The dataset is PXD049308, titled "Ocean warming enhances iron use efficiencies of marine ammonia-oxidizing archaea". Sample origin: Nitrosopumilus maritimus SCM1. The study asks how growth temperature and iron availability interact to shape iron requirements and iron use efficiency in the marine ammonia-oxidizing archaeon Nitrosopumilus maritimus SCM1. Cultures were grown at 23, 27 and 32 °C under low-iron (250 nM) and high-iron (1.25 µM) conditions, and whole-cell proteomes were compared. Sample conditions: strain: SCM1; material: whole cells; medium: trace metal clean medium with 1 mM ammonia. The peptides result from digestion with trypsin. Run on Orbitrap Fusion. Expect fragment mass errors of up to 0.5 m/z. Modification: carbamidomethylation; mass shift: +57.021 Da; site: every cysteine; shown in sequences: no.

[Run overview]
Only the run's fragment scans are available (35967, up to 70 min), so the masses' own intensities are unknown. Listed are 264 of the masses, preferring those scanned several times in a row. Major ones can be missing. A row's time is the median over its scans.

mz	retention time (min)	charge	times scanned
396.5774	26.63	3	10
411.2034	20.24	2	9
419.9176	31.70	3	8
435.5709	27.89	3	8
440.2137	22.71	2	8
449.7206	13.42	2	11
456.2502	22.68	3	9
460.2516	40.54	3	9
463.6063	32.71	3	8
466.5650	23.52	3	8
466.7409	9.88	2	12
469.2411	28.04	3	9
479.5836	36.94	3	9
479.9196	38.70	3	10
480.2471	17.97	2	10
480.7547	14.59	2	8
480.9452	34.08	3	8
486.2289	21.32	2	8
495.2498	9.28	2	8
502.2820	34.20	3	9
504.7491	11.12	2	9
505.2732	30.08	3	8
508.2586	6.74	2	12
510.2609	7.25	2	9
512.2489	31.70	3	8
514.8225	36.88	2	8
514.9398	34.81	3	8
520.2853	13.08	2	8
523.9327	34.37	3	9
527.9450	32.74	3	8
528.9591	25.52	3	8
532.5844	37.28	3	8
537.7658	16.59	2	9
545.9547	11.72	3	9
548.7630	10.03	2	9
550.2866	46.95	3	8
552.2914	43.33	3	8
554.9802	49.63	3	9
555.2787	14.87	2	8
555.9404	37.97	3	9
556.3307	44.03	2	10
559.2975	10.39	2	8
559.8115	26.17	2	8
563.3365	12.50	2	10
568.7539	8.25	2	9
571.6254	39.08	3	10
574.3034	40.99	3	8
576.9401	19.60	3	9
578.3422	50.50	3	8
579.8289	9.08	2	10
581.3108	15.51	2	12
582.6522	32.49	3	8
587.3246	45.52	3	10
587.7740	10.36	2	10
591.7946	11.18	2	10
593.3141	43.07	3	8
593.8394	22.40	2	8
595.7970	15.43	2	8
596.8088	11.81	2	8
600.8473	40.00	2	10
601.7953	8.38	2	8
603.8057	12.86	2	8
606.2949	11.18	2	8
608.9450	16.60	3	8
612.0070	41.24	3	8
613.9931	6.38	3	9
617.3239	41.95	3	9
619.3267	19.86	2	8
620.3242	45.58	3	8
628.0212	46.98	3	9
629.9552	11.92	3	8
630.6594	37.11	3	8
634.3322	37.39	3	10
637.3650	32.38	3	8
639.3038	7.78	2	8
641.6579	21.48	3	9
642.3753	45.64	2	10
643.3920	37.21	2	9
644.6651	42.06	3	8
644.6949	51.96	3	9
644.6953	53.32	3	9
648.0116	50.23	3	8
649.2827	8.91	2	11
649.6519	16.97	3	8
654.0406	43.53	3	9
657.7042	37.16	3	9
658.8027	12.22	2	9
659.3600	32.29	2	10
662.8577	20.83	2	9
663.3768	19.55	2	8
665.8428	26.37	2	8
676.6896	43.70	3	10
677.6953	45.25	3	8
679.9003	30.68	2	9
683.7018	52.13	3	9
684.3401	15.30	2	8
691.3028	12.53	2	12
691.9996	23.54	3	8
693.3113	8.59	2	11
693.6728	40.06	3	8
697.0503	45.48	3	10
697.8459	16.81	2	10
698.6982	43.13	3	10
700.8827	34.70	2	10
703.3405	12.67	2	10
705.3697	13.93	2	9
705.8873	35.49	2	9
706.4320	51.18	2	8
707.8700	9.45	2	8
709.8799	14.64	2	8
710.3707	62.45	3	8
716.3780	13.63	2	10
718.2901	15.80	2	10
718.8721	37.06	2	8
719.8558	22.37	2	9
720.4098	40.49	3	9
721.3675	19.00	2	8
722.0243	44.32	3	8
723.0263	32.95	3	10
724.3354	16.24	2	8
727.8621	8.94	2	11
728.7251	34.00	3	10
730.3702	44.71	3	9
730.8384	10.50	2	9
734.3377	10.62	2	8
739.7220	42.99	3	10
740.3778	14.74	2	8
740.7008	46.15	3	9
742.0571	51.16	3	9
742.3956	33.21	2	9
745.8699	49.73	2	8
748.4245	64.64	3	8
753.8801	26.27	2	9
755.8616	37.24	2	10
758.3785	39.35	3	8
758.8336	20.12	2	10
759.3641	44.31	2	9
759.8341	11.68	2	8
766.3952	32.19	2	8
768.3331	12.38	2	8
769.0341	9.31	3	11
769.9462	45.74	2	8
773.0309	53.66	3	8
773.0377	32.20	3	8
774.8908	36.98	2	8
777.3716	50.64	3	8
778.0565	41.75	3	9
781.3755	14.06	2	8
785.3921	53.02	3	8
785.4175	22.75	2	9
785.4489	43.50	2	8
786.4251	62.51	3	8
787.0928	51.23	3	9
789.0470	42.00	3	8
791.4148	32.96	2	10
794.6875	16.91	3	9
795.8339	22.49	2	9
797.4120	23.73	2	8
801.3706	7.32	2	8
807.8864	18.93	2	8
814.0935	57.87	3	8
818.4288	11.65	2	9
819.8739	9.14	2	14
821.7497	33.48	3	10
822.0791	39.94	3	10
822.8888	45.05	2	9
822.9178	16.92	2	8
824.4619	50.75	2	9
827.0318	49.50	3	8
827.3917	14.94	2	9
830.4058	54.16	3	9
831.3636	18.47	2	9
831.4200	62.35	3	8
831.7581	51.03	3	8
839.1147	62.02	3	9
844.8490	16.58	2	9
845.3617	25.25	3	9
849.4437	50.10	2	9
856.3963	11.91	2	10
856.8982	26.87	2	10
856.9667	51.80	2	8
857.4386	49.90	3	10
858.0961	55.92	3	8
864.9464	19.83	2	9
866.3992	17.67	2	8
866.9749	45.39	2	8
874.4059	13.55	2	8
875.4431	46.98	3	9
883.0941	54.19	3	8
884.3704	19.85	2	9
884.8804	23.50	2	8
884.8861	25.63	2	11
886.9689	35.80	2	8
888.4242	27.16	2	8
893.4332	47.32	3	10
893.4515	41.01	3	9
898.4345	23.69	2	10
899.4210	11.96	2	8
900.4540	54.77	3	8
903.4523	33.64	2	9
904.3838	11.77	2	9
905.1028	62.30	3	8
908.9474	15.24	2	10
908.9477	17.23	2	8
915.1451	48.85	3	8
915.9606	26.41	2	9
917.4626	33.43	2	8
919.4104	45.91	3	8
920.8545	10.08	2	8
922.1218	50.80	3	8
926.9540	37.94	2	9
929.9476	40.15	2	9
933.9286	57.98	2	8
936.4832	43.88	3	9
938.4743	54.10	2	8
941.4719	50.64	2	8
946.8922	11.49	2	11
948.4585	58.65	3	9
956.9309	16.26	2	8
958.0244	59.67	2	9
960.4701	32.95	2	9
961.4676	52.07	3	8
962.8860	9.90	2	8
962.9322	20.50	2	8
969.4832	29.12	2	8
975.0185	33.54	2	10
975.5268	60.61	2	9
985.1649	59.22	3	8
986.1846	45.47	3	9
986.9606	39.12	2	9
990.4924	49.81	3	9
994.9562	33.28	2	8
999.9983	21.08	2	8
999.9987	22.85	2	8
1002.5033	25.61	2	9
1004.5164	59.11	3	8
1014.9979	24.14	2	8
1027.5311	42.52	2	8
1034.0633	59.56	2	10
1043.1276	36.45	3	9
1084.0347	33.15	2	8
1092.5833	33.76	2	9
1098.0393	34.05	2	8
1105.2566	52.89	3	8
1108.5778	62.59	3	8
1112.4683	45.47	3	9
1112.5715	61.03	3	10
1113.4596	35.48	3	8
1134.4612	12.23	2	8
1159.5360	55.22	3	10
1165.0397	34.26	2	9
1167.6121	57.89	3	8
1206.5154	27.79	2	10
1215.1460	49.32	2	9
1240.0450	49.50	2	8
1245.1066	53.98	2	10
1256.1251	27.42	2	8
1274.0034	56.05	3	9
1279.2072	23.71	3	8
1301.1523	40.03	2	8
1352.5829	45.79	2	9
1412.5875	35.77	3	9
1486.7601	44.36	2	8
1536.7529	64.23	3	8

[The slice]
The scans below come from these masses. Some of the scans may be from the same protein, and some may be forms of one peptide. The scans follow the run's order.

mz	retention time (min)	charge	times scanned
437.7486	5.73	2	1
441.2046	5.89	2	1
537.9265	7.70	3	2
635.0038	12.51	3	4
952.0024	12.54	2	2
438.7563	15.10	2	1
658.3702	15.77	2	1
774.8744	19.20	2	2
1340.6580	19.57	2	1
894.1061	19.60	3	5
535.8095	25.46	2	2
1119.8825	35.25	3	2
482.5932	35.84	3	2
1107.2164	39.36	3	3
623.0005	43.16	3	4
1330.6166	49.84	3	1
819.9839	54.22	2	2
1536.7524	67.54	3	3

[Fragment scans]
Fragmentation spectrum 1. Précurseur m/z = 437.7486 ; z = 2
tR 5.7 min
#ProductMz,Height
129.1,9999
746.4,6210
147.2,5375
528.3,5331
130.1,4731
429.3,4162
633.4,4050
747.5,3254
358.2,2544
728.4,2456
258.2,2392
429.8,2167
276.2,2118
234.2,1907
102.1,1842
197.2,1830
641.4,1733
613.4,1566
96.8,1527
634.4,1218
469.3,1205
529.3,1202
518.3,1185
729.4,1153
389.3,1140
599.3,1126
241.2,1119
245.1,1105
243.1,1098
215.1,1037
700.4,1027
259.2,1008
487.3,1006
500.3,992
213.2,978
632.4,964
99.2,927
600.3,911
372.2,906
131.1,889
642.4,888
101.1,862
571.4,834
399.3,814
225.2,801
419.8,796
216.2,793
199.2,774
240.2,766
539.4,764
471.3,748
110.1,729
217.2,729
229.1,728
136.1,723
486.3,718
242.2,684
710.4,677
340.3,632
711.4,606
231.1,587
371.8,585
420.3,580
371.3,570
What it could be:
  KLDEIEK (confidence 99%)
Protein: DUF5679 domain-containing protein (Nmar_1591, A9A609)
Peak identities:
ion	m/z
y1	147.2
y2	276.2
y3	389.3
y4	518.3
y5	633.4
y6	746.4
b4	486.3
b5	599.3
b6	728.4
y1-18	129.1
y2-18	258.2
y3-18	371.3
y3-17	372.2
y4-18	500.3
b2-17	225.2
b3-17	340.3
b4-17	469.3
b6-18	710.4
a1	101.1
a5	571.4
a6	700.4
y5 isotope	634.4
y6 isotope	747.5

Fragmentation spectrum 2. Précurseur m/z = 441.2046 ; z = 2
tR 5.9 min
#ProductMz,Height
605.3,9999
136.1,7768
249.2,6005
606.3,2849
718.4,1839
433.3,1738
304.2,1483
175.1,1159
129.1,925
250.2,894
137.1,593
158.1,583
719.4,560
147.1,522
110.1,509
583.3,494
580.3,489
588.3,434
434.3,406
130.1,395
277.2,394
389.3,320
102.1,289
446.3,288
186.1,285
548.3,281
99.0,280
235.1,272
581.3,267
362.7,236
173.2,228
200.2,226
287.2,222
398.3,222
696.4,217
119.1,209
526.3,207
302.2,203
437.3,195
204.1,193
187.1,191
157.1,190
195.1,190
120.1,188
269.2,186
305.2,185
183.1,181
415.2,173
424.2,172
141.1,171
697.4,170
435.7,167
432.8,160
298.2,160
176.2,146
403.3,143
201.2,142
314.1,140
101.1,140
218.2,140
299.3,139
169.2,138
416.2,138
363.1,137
What it could be:
  YIGDEER (confidence 99%)
Protein: DUF4352 domain-containing protein (Nmar_0789, A9A5H4)
Peak identities:
ion	m/z
y1	175.1
y2	304.2
y3	433.3
y4	548.3
y5	605.3
y6	718.4
b2	277.2
y1-17	158.1
y2-17	287.2
y5-17	588.3
a2	249.2
y3 isotope	434.3
y5 isotope	606.3
y6 isotope	719.4

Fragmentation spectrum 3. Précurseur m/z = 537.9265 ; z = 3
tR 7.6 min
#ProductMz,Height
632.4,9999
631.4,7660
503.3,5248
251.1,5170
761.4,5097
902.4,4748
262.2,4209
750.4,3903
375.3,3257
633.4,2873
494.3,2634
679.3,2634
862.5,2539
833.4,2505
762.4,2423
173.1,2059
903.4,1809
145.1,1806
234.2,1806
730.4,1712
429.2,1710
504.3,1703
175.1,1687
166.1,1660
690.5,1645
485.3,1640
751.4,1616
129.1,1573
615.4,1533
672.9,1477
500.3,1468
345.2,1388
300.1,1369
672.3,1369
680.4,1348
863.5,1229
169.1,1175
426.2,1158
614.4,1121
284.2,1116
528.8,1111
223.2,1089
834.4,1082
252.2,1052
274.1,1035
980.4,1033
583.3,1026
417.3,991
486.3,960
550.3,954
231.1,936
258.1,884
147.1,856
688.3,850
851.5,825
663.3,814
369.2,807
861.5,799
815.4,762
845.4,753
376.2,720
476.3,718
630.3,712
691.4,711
What it could be:
  LHPSDEATEEQISR (confidence 99%)
Protein: DUF5679 domain-containing protein (Nmar_1591, A9A609)
Peak identities:
ion	m/z
y1	175.1
y2	262.2
y3	375.3
y4	503.3
y5	632.4
y6	761.4
y7	862.5
b2	251.1
b5	550.3
b6	679.3
b8	851.5
b8(2+)	426.2
b9	980.4
y4-18	485.3
y5-18	614.4
y5-17	615.4
y7-17	845.4
b8-18	833.4
a2	223.2
b4-18 or b8-18(2+)	417.3
y3 isotope	376.2
y4 isotope	504.3
y5 isotope	633.4
b6 isotope	680.4
y6 isotope	762.4
b8-18 isotope	834.4
y7 isotope	863.5

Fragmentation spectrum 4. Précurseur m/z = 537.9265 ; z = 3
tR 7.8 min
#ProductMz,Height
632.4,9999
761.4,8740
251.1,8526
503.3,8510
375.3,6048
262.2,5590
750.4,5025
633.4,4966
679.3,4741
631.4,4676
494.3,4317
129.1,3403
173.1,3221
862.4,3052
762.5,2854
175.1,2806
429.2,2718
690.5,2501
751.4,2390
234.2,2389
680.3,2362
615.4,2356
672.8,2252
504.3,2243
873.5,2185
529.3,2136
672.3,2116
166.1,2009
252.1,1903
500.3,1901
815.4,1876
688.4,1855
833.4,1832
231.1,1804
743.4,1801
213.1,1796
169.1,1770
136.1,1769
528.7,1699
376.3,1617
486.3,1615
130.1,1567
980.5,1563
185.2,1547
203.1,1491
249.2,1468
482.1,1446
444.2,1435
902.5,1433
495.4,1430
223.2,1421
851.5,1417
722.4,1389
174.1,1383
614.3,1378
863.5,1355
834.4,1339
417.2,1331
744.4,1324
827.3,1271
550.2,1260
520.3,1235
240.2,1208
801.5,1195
Same precursor as scan 3 and at about the same time. The peaks in common include that scan's b9, y1, y2, y3, y4, y5, y6 and y7.
What it could be:
  LHPSDEATEEQISR (confidence 99%)
Protein: DUF5679 domain-containing protein (Nmar_1591, A9A609)
Peak identities:
ion	m/z
y1	175.1
y2	262.2
y3	375.3
y4	503.3
y5	632.4
y6	761.4
y7	862.4
b2	251.1
b5	550.2
b6	679.3
b7	750.4
b8	851.5
b9	980.5
y4-17	486.3
y5-18	614.3
y5-17	615.4
y6-18	743.4
b8-18	833.4
a2	223.2
b4-18 or b8-18(2+)	417.2
y3 isotope	376.3
y4 isotope	504.3
y5 isotope	633.4
b6 isotope	680.3
b7 isotope	751.4
y6 isotope	762.5
y7 isotope	863.5

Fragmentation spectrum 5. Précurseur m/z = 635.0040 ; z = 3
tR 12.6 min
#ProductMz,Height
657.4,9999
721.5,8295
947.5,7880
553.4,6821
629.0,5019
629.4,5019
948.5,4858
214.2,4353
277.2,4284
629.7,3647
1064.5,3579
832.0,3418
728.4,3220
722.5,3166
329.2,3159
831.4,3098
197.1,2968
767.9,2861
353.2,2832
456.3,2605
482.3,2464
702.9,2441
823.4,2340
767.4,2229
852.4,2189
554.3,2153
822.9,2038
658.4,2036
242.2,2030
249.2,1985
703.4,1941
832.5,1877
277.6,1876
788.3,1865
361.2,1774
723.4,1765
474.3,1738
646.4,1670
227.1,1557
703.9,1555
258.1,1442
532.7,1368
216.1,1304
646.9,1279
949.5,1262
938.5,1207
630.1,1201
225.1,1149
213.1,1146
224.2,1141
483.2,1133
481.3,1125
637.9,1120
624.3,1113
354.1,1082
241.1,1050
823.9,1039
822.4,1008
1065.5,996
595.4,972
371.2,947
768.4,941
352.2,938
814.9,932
What it could be:
  QIQELESKPEPAPPSPR (confidence 99%)
Protein: DUF5679 domain-containing protein (Nmar_1591, A9A609)
Peak identities:
ion	m/z
y4	456.3
y5	553.4
y5(2+)	277.2
y6	624.3
y7	721.5
y9	947.5
y9(2+)	474.3
y12(2+)	646.4
y13(2+)	702.9
y14(2+)	767.4
y15(2+)	831.4
b2	242.2
b2-18	224.2
b2-17	225.1
b4-18	481.3
b4-17	482.3
b5-17	595.4
a2	214.2
p-18(3+)	629.0
y5 isotope	554.3
y7 isotope	722.5
y9 isotope	948.5

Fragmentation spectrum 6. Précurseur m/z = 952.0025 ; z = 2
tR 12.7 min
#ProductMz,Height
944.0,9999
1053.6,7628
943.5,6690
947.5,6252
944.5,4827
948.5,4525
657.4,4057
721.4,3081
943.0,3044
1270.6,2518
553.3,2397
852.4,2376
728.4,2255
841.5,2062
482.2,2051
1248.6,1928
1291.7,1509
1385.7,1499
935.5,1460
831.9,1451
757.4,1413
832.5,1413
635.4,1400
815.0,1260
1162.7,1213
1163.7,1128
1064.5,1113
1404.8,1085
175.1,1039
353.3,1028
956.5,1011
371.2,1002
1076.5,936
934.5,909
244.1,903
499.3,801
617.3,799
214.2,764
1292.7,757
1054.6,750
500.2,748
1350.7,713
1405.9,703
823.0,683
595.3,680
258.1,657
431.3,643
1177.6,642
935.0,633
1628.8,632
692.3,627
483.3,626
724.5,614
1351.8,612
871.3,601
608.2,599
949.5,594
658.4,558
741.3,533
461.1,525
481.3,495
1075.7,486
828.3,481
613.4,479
The same neutral mass as scan 5, in a different charge state and at about the same time. Recurring here: scan 5's y5, y7, y9 and y15(2+).
What it could be:
  QIQELESKPEPAPPSPR (confidence 99%)
Protein: DUF5679 domain-containing protein (Nmar_1591, A9A609)
Peak identities:
ion	m/z
y1	175.1
y5	553.3
y7	721.4
y9	947.5
y10	1075.7
y11	1162.7
y12	1291.7
y13	1404.8
y15(2+)	831.9
b4	499.3
b6	741.3
b7	828.3
b8	956.5
b9	1053.6
b12	1350.7
y8-18	832.5
b3-17	353.3
b4-18	481.3
b4-17	482.2
b5-17	595.3
b6-17	724.5
a2	214.2
p-18(2+)	943.0
b4-17 isotope	483.3
y9 isotope	948.5
b9 isotope	1054.6
y11 isotope	1163.7
y12 isotope	1292.7
b12 isotope	1351.8
y13 isotope	1405.9

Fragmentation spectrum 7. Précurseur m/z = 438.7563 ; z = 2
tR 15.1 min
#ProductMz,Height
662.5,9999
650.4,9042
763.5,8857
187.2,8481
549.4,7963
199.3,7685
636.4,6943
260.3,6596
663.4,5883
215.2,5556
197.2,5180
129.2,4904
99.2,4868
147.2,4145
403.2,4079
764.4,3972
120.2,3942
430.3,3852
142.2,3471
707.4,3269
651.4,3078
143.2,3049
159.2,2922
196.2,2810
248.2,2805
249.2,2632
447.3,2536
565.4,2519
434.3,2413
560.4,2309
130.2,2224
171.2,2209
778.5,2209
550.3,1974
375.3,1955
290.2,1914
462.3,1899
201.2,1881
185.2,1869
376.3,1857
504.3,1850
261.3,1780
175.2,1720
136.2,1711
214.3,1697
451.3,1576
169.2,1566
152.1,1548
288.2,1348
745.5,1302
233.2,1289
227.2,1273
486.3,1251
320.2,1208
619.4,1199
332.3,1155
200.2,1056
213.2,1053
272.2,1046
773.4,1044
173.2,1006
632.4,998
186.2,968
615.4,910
What it could be:
  LTISSDIK (confidence 99%)
Protein: DUF5679 domain-containing protein (Nmar_1591, A9A609)
Peak identities:
ion	m/z
y1	147.2
y2	260.3
y3	375.3
y4	462.3
y5	549.4
y6	662.5
y7	763.5
b2	215.2
y1-18	129.2
y7-18	745.5
b2-18	197.2
a2	187.2
y5 isotope	550.3
y7 isotope	764.4

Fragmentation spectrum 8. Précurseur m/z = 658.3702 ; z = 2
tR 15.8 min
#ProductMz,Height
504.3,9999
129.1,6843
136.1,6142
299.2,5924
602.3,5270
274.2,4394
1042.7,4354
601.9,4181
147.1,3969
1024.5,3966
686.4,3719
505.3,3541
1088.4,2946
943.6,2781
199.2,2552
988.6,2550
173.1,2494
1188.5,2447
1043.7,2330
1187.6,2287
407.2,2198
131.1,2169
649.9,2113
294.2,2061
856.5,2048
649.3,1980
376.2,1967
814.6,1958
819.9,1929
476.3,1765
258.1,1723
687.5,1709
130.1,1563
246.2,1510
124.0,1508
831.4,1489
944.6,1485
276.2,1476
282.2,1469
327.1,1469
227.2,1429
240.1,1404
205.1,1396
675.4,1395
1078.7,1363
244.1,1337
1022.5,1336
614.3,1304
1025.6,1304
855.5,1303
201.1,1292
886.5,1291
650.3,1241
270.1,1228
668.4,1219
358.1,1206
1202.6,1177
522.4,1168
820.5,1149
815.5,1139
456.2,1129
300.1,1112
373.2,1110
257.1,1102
What it could be:
  ICVEKPISIEK (confidence 99%)
Protein: Response regulator receiver protein (Nmar_1045, A9A3K9)
Peak identities:
ion	m/z
y1	147.1
y2	276.2
y4	476.3
y6	686.4
y7	814.6
y8	943.6
y9	1042.7
y10	1202.6
y10(2+)	601.9
b2	274.2
b3	373.2
y1-18	129.1
y2-18	258.1
y6-18	668.4
b9-18	1022.5
a2	246.2
p-18(2+)	649.3
y6 isotope	687.5
y7 isotope	815.5
y8 isotope	944.6
y9 isotope	1043.7

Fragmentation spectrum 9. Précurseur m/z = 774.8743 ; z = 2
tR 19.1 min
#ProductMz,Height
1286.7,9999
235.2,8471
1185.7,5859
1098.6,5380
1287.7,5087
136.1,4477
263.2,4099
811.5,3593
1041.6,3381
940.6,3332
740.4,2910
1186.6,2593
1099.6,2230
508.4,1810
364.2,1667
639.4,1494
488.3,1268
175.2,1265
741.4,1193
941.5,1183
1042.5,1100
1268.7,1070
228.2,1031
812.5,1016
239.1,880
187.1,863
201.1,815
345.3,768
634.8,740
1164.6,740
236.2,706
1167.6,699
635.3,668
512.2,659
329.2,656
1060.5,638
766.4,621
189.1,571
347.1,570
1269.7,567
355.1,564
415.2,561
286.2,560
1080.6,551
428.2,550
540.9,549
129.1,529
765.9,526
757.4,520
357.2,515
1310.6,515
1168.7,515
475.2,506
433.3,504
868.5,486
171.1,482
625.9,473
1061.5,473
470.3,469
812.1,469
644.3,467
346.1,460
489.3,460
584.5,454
What it could be:
  YVTSGTEATMYAVR (confidence 99%)
Protein: Aminotransferase class-III (Nmar_1017, A9A3I1)
Peak identities:
ion	m/z
y1	175.2
y3	345.3
y5	639.4
y6	740.4
y7	811.5
y8	940.6
y9	1041.6
y10	1098.6
y11	1185.7
y12	1286.7
b2	263.2
b3	364.2
y10-18	1080.6
y11-18	1167.6
y12-18	1268.7
b4-18	433.3
a2	235.2
y4 or b5	508.4
p-18(2+)	765.9
y6 isotope	741.4
y8 isotope	941.5
y9 isotope	1042.5
y10 isotope	1099.6
y11 isotope	1186.6
y12 isotope	1287.7

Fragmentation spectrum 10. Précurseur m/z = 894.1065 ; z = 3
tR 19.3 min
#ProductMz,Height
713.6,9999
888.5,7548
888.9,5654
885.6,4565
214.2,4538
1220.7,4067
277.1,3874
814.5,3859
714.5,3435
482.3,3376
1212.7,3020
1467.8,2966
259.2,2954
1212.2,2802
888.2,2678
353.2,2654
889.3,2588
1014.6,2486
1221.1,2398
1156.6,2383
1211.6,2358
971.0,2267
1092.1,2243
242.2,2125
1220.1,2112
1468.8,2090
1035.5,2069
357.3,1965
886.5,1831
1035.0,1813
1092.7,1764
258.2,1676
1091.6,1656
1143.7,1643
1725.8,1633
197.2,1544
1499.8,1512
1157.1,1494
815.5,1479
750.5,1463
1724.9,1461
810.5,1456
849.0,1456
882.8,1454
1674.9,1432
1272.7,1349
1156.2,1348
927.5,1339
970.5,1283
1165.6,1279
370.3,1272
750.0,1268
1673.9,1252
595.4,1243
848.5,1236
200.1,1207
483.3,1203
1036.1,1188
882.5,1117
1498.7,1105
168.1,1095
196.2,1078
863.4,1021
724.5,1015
What it could be:
  QIQELESKPEPEEEEATPEQLAR (confidence 99%)
Protein: DUF5679 domain-containing protein (Nmar_1591, A9A609)
Peak identities:
ion	m/z
y6	713.6
y6(2+)	357.3
y7	814.5
y8	885.6
y9	1014.6
y10	1143.7
y11	1272.7
y13	1498.7
y13(2+)	750.0
y15	1724.9
y17(2+)	970.5
y18(2+)	1035.0
y19(2+)	1091.6
y20(2+)	1156.2
y21(2+)	1220.1
b2	242.2
b3	370.3
b3-17	353.2
b4-17	482.3
b5-17	595.4
b6-17	724.5
b7-18	810.5
b10-17	1165.6
a2	214.2
p-18(3+)	888.5
b4-17 isotope	483.3
y6 isotope	714.5
y7 isotope	815.5
y8 isotope	886.5
y15 isotope	1725.8

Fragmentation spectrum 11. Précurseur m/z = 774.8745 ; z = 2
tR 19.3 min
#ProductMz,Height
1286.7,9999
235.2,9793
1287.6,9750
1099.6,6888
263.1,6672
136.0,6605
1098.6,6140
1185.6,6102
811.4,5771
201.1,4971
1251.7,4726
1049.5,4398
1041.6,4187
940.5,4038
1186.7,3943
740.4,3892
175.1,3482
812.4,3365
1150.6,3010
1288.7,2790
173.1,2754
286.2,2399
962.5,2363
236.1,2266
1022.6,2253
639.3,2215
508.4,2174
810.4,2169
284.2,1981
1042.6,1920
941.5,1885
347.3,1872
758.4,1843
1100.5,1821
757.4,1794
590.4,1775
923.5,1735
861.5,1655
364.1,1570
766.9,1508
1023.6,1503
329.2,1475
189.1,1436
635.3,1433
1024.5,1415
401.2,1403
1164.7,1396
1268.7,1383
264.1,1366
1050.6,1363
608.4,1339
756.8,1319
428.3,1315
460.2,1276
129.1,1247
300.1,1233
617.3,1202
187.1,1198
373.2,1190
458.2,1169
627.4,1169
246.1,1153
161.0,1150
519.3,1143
Same precursor as scan 9 and at about the same time. Recurring here: scan 9's y5, y6, y7, y8, y9, y10, y11 and y12.
What it could be:
  YVTSGTEATMYAVR (confidence 99%)
Protein: Aminotransferase class-III (Nmar_1017, A9A3I1)
Peak identities:
ion	m/z
y1	175.1
y5	639.3
y6	740.4
y7	811.4
y8	940.5
y9	1041.6
y10	1098.6
y11	1185.6
y12	1286.7
b2	263.1
b3	364.1
y8-17	923.5
a2	235.2
y4 or b5	508.4
y7 isotope	812.4
y8 isotope	941.5
y9 isotope	1042.6
y11 isotope	1186.7
y12 isotope	1287.6

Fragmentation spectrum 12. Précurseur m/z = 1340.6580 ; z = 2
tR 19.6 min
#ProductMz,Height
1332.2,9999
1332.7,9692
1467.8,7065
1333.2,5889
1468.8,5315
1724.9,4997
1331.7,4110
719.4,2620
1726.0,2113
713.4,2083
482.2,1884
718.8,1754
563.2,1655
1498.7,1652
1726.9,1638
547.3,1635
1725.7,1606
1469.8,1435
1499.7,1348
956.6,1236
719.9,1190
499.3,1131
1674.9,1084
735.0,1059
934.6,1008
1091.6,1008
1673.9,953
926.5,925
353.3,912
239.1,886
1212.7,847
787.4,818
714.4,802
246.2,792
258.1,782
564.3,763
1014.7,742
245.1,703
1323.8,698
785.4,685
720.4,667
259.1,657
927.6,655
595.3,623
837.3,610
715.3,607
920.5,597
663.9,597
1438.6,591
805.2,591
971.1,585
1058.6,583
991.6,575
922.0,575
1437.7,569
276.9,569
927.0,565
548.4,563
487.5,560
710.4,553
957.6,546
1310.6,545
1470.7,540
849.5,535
Same neutral mass as scan 10, in a different charge state and at about the same time. Recurring here: scan 10's y6, y9, y13, y15 and y19(2+).
What it could be:
  QIQELESKPEPEEEEATPEQLAR (confidence 90%)
Protein: DUF5679 domain-containing protein (Nmar_1591, A9A609)
Peak identities:
ion	m/z
y2	246.2
y4	487.5
y6	713.4
y9	1014.7
y13	1498.7
y15	1724.9
y16(2+)	927.0
y19(2+)	1091.6
b4	499.3
b8	956.6
b3-17	353.3
b4-17	482.2
b5-17	595.3
p-18(2+)	1331.7
y6 isotope	714.4
b8 isotope	957.6
y13 isotope	1499.7
y15 isotope	1725.7

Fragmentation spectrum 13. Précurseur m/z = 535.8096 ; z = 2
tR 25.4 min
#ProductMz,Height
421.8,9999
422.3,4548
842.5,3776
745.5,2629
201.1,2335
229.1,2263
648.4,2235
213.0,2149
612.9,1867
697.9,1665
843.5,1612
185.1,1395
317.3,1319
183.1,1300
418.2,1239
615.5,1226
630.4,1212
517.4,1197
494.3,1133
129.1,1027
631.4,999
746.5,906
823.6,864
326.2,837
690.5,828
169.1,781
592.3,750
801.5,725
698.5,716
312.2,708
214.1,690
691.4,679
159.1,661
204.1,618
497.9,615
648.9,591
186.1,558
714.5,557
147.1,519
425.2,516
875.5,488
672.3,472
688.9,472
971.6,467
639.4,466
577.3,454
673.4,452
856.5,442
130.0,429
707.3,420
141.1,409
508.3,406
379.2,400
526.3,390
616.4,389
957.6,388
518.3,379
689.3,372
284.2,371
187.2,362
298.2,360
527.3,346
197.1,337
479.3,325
What it could be:
  LDPDIVTLGK (confidence 99%)
Protein: Aminotransferase class-III (Nmar_1017, A9A3I1)
Peak identities:
ion	m/z
y1	147.1
y2	204.1
y3	317.3
y4	418.2
y5	517.4
y6	630.4
y7	745.5
y8	842.5
y8(2+)	421.8
y9	957.6
y9(2+)	479.3
b2	229.1
b3	326.2
y1-18	129.1
a2	201.1
a3	298.2
a5	526.3
y5 isotope	518.3
y7 isotope	746.5
y8 isotope	843.5

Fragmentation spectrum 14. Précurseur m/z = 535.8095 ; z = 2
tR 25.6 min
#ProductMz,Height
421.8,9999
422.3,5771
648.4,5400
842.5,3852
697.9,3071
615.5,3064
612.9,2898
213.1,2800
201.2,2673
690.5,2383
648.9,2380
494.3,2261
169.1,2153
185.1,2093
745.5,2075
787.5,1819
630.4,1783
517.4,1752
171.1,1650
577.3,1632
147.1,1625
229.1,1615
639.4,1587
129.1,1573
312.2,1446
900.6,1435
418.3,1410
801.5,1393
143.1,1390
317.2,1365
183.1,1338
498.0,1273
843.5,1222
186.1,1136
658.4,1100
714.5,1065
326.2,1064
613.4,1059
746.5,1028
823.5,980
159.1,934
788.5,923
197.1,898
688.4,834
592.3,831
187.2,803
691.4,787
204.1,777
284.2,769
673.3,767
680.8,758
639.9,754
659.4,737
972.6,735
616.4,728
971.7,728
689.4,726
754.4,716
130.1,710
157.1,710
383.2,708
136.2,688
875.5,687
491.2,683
Same precursor as scan 13 and at about the same time. Shared peaks include scan 13's y2, y3, y4, y5, y6, y7, y8 and y8(2+).
What it could be:
  LDPDIVTLGK (confidence 99%)
Protein: Aminotransferase class-III (Nmar_1017, A9A3I1)
Peak identities:
ion	m/z
y1	147.1
y2	204.1
y3	317.2
y4	418.3
y5	517.4
y6	630.4
y7	745.5
y8	842.5
y8(2+)	421.8
b2	229.1
b3	326.2
b7	754.4
y1-18	129.1
y6-17	613.4
a2	201.2
y7 isotope	746.5
y8 isotope	843.5

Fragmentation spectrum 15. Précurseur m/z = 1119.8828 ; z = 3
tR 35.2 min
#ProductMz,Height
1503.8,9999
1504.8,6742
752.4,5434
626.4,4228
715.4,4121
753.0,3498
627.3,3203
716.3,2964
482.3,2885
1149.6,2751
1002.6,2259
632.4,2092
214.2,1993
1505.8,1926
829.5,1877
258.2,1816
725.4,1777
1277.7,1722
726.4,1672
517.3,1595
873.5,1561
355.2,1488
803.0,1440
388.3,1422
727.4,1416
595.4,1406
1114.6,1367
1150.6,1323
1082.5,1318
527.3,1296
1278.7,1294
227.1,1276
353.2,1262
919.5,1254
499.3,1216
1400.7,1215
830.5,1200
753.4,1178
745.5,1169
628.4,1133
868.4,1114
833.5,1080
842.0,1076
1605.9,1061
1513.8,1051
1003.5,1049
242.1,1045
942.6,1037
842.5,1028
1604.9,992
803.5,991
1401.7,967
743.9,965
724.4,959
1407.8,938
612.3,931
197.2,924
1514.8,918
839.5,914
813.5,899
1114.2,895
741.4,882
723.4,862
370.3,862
What it could be:
  QIQELESKPELEEEATPEQFEQLDELQK (confidence 99%)
Protein: DUF5679 domain-containing protein (Nmar_1591, A9A609)
Peak identities:
ion	m/z
y3	388.3
y4	517.3
y5	632.4
y6	745.5
y7	873.5
y8	1002.6
y9	1149.6
y10	1277.7
y12	1503.8
y12(2+)	752.4
y13	1604.9
y13(2+)	803.0
b2	242.1
b3	370.3
b4	499.3
b5	612.3
b6	741.4
b9(2+)	527.3
b14(2+)	842.0
y2-17	258.2
b3-17	353.2
b4-17	482.3
b5-17	595.4
b6-18	723.4
b6-17	724.4
b12-17	1407.8
b15-18(2+)	868.4
a2	214.2
p-18(3+)	1114.2
y8 isotope	1003.5
y9 isotope	1150.6
y12 isotope	1504.8
y13 isotope	1605.9

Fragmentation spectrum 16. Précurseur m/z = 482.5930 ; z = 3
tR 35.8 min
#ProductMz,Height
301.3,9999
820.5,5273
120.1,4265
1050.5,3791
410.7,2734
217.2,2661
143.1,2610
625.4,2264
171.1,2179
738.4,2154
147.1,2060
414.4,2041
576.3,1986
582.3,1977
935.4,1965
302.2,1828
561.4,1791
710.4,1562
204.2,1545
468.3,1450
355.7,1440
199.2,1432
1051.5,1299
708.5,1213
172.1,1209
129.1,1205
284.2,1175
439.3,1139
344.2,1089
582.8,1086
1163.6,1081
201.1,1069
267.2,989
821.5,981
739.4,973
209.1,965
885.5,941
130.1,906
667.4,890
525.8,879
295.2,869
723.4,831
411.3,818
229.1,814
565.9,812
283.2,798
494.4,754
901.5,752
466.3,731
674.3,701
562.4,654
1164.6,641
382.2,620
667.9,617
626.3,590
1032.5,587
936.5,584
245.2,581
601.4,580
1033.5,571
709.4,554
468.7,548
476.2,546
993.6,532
What it could be:
  MIAHDGIFFLPGK (confidence 98%)
Protein: Aminotransferase class-III (Nmar_1017, A9A3I1)
Peak identities:
ion	m/z
y1	147.1
y2	204.2
y3	301.3
y4	414.4
y5	561.4
y6	708.5
y7(2+)	411.3
y9	993.6
y10(2+)	565.9
y11(2+)	601.4
b2	245.2
b6	625.4
b7	738.4
b8	885.5
b9	1032.5
y1-18	129.1
y3-18	283.2
y3-17	284.2
a2	217.2
imm. F	120.1
y5 isotope	562.4
b6 isotope	626.3
y6 isotope	709.4
b7 isotope	739.4

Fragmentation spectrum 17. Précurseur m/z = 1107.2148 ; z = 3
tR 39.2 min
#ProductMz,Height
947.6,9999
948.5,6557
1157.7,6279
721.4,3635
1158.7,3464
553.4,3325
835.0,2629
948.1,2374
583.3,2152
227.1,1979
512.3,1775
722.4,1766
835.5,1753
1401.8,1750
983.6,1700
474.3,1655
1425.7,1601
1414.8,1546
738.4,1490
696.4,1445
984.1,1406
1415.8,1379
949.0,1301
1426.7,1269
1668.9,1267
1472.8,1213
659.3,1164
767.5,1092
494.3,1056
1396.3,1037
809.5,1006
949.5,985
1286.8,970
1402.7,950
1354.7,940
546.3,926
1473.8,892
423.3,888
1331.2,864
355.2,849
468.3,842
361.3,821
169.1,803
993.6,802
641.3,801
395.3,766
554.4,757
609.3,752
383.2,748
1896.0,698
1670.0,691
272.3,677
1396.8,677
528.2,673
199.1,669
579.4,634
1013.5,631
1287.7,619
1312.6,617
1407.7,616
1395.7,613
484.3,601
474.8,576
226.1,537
What it could be:
  ESAEELPQELDLAPEPVADEPIPEPAPPSPR (confidence 90%)
Protein: DUF5679 domain-containing protein (Nmar_1591, A9A609)
Peak identities:
ion	m/z
y2	272.3
y5	553.4
y7	721.4
y7(2+)	361.3
y9	947.6
y9(2+)	474.3
y11	1157.7
y11(2+)	579.4
y12	1286.8
y13	1401.8
y14	1472.8
y16	1668.9
y16(2+)	835.0
y18(2+)	948.1
y19(2+)	983.6
y25(2+)	1331.2
b5	546.3
b6	659.3
b9	1013.5
b12	1354.7
b13	1425.7
b2-18	199.1
b5-18	528.2
b6-18	641.3
b7-18	738.4
b13-18	1407.7
y5 isotope	554.4
y7 isotope	722.4
y11 isotope	1158.7
y12 isotope	1287.7
y13 isotope	1402.7
b13 isotope	1426.7
y14 isotope	1473.8
y16 isotope	1670.0

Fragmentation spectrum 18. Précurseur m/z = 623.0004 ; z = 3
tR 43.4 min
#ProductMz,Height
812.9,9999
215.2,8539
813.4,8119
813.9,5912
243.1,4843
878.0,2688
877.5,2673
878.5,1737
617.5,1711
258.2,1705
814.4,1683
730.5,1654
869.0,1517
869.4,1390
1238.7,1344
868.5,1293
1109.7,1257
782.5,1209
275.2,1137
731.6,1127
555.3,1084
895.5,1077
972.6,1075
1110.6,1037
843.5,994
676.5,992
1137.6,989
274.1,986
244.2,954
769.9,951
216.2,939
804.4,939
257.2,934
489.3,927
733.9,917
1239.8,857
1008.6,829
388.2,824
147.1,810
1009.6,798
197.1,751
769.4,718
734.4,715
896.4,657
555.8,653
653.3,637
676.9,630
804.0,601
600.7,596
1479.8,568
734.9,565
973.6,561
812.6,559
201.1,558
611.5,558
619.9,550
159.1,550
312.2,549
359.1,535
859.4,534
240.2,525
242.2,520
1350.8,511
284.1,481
What it could be:
  LESADIEHEIIQTLQK (confidence 99%)
Protein: DUF5679 domain-containing protein (Nmar_1591, A9A609)
Peak identities:
ion	m/z
y1	147.1
y2	275.2
y3	388.2
y4	489.3
y5	617.5
y6	730.5
y7	843.5
y8	972.6
y9	1109.7
y9(2+)	555.3
y10	1238.7
y10(2+)	619.9
y11(2+)	676.5
y12(2+)	733.9
y13(2+)	769.4
y14(2+)	812.9
y15(2+)	877.5
b2	243.1
b4(2+)	201.1
b8	895.5
b10	1137.6
b13	1479.8
y2-18	257.2
y2-17	258.2
y14-18(2+)	804.0
y15-18(2+)	868.5
b3-18	312.2
a2	215.2
b8 isotope	896.4
y8 isotope	973.6
y9 isotope	1110.6
y10 isotope	1239.8

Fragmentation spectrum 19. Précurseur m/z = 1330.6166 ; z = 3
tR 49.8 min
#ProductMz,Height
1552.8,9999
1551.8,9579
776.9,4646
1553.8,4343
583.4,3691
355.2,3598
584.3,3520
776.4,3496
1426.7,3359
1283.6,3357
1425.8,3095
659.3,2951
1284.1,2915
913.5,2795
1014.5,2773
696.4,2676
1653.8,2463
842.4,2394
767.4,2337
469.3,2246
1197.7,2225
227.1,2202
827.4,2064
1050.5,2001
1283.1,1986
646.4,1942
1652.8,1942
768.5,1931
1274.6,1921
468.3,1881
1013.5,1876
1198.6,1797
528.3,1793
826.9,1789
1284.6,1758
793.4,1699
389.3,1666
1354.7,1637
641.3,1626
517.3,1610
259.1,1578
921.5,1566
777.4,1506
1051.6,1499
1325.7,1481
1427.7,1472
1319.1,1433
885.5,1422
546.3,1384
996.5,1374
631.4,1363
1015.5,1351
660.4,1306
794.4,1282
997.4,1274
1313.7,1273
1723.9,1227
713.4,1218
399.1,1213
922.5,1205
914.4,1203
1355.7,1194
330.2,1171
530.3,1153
What it could be:
  ESAEELPQELDLAPELEDEEATPEQFEQFEQLEK (confidence 99%)
Protein: DUF5679 domain-containing protein (Nmar_1591, A9A609)
Peak identities:
ion	m/z
y3	389.3
y4	517.3
y5	646.4
y6	793.4
y7	921.5
y8	1050.5
y9	1197.7
y10	1325.7
y12	1551.8
y13	1652.8
y14	1723.9
y21(2+)	1283.1
b5	546.3
b6	659.3
b6(2+)	330.2
b9	1013.5
b12	1354.7
b13	1425.8
b4-18	399.1
b5-18	528.3
b6-18	641.3
a6	631.4
y2-17 or y4(2+)	259.1
y12(2+) or y6-17	776.4
b6 isotope	660.4
y8 isotope	1051.6
y9 isotope	1198.6
b12 isotope	1355.7
b13 isotope	1426.7
y12 isotope	1552.8
y13 isotope	1653.8

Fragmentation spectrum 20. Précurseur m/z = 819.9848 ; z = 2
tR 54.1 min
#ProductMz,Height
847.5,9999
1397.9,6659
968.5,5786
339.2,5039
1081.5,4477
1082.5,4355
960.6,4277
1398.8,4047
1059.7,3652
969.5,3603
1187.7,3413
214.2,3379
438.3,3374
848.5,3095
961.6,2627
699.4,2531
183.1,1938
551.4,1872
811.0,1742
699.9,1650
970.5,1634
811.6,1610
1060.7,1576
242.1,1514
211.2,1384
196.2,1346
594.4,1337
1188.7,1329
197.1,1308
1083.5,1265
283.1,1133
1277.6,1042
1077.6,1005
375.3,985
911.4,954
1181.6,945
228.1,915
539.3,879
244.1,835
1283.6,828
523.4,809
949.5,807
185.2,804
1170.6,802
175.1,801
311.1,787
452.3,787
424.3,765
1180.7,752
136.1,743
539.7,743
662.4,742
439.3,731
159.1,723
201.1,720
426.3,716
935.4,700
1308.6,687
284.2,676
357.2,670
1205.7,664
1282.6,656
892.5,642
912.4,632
What it could be:
  QIPIQVLPLFDSIR (confidence 95%)
Protein: Uncharacterized protein (Nmar_0104, A9A143)
Peak identities:
ion	m/z
y1	175.1
y3	375.3
y7	847.5
y8	960.6
y9	1059.7
y10	1187.7
y10(2+)	594.4
y12	1397.9
y12(2+)	699.4
b2	242.1
b3	339.2
b4	452.3
y3-18	357.2
y10-17	1170.6
y11-18	1282.6
b6-17	662.4
a2	214.2
a3	311.1
p-18(2+)	811.0
y7 isotope	848.5
y8 isotope	961.6
y9 isotope	1060.7
y10 isotope	1188.7
y12 isotope	1398.8

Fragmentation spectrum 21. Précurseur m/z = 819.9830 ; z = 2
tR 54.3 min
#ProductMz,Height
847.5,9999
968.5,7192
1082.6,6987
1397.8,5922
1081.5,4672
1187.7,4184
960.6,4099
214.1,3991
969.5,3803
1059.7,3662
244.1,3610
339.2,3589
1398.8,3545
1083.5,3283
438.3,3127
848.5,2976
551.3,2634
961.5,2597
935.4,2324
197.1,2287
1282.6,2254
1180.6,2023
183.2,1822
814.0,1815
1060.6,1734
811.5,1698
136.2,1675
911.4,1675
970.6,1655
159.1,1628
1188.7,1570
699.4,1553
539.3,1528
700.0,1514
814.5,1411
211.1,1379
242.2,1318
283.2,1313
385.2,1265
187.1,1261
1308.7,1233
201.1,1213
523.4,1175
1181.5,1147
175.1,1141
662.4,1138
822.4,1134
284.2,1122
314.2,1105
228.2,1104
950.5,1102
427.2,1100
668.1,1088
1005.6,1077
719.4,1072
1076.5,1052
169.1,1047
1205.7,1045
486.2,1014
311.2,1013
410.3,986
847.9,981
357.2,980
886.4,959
The same precursor as scan 20 and at about the same time. Shared peaks include that scan's b3, y1, y7, y8, y9, y10, y12 and y12(2+).
What it could be:
  QIPIQVLPLFDSIR (confidence 95%)
Protein: Uncharacterized protein (Nmar_0104, A9A143)
Peak identities:
ion	m/z
y1	175.1
y7	847.5
y8	960.6
y9	1059.7
y10	1187.7
y12	1397.8
y12(2+)	699.4
b2	242.2
b3	339.2
y3-18	357.2
b6-17	662.4
a2	214.1
a3	311.2
y8 isotope	961.5
y9 isotope	1060.6
y10 isotope	1188.7
y12 isotope	1398.8

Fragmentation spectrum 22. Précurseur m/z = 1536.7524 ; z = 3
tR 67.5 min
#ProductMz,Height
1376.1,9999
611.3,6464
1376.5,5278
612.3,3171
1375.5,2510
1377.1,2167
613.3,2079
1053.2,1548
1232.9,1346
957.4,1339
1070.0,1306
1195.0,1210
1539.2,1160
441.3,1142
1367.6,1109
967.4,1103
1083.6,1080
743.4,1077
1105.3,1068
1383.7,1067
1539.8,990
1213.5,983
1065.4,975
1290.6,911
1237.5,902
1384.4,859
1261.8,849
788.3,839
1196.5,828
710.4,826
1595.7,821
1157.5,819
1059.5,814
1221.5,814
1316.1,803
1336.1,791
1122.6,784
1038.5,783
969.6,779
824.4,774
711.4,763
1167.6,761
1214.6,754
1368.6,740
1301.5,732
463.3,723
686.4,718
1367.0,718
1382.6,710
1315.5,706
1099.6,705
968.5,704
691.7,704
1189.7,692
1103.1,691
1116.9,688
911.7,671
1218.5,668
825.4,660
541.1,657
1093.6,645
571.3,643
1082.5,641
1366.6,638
What it could be: unidentified

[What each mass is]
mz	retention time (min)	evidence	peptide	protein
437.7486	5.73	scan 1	KLDEIEK	DUF5679 domain-containing protein (A9A609)
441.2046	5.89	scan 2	YIGDEER	DUF4352 domain-containing protein (A9A5H4)
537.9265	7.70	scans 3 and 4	LHPSDEATEEQISR	DUF5679 domain-containing protein (A9A609)
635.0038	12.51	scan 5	QIQELESKPEPAPPSPR	DUF5679 domain-containing protein (A9A609)
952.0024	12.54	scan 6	QIQELESKPEPAPPSPR	DUF5679 domain-containing protein (A9A609)
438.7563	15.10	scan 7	LTISSDIK	DUF5679 domain-containing protein (A9A609)
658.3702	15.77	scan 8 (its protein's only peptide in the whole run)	ICVEKPISIEK	Response regulator receiver protein (A9A3K9) (rests on one peptide)
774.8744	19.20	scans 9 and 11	YVTSGTEATMYAVR	Aminotransferase class-III (A9A3I1)
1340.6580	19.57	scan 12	QIQELESKPEPEEEEATPEQLAR	DUF5679 domain-containing protein (A9A609)
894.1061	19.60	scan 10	QIQELESKPEPEEEEATPEQLAR	DUF5679 domain-containing protein (A9A609)
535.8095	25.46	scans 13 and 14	LDPDIVTLGK	Aminotransferase class-III (A9A3I1)
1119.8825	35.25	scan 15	QIQELESKPELEEEATPEQFEQLDELQK	DUF5679 domain-containing protein (A9A609)
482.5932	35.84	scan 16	MIAHDGIFFLPGK	Aminotransferase class-III (A9A3I1)
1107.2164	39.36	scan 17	ESAEELPQELDLAPEPVADEPIPEPAPPSPR	DUF5679 domain-containing protein (A9A609)
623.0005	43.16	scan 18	LESADIEHEIIQTLQK	DUF5679 domain-containing protein (A9A609)
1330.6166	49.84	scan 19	ESAEELPQELDLAPELEDEEATPEQFEQFEQLEK	DUF5679 domain-containing protein (A9A609)
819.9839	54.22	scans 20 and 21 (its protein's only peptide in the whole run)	QIPIQVLPLFDSIR	Uncharacterized protein (A9A143) (rests on one peptide)
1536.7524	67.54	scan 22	unassigned	-

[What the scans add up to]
- Scans 1, 3, 4, 5, 6, 7, 10, 12, 15, 17, 18 and 19: 9 peptides of DUF5679 domain-containing protein (Nmar_1591, A9A609). These scans cover residues 42-49, 134-164, 213-229, 278-300, 358-419, 470-483, 494-509 and 513-519 of its 581 residues.
- Scans 9, 11, 13, 14 and 16: 3 peptides of Aminotransferase class-III (Nmar_1017, A9A3I1). These scans cover residues 122-135, 262-271 and 398-410 of its 435 residues.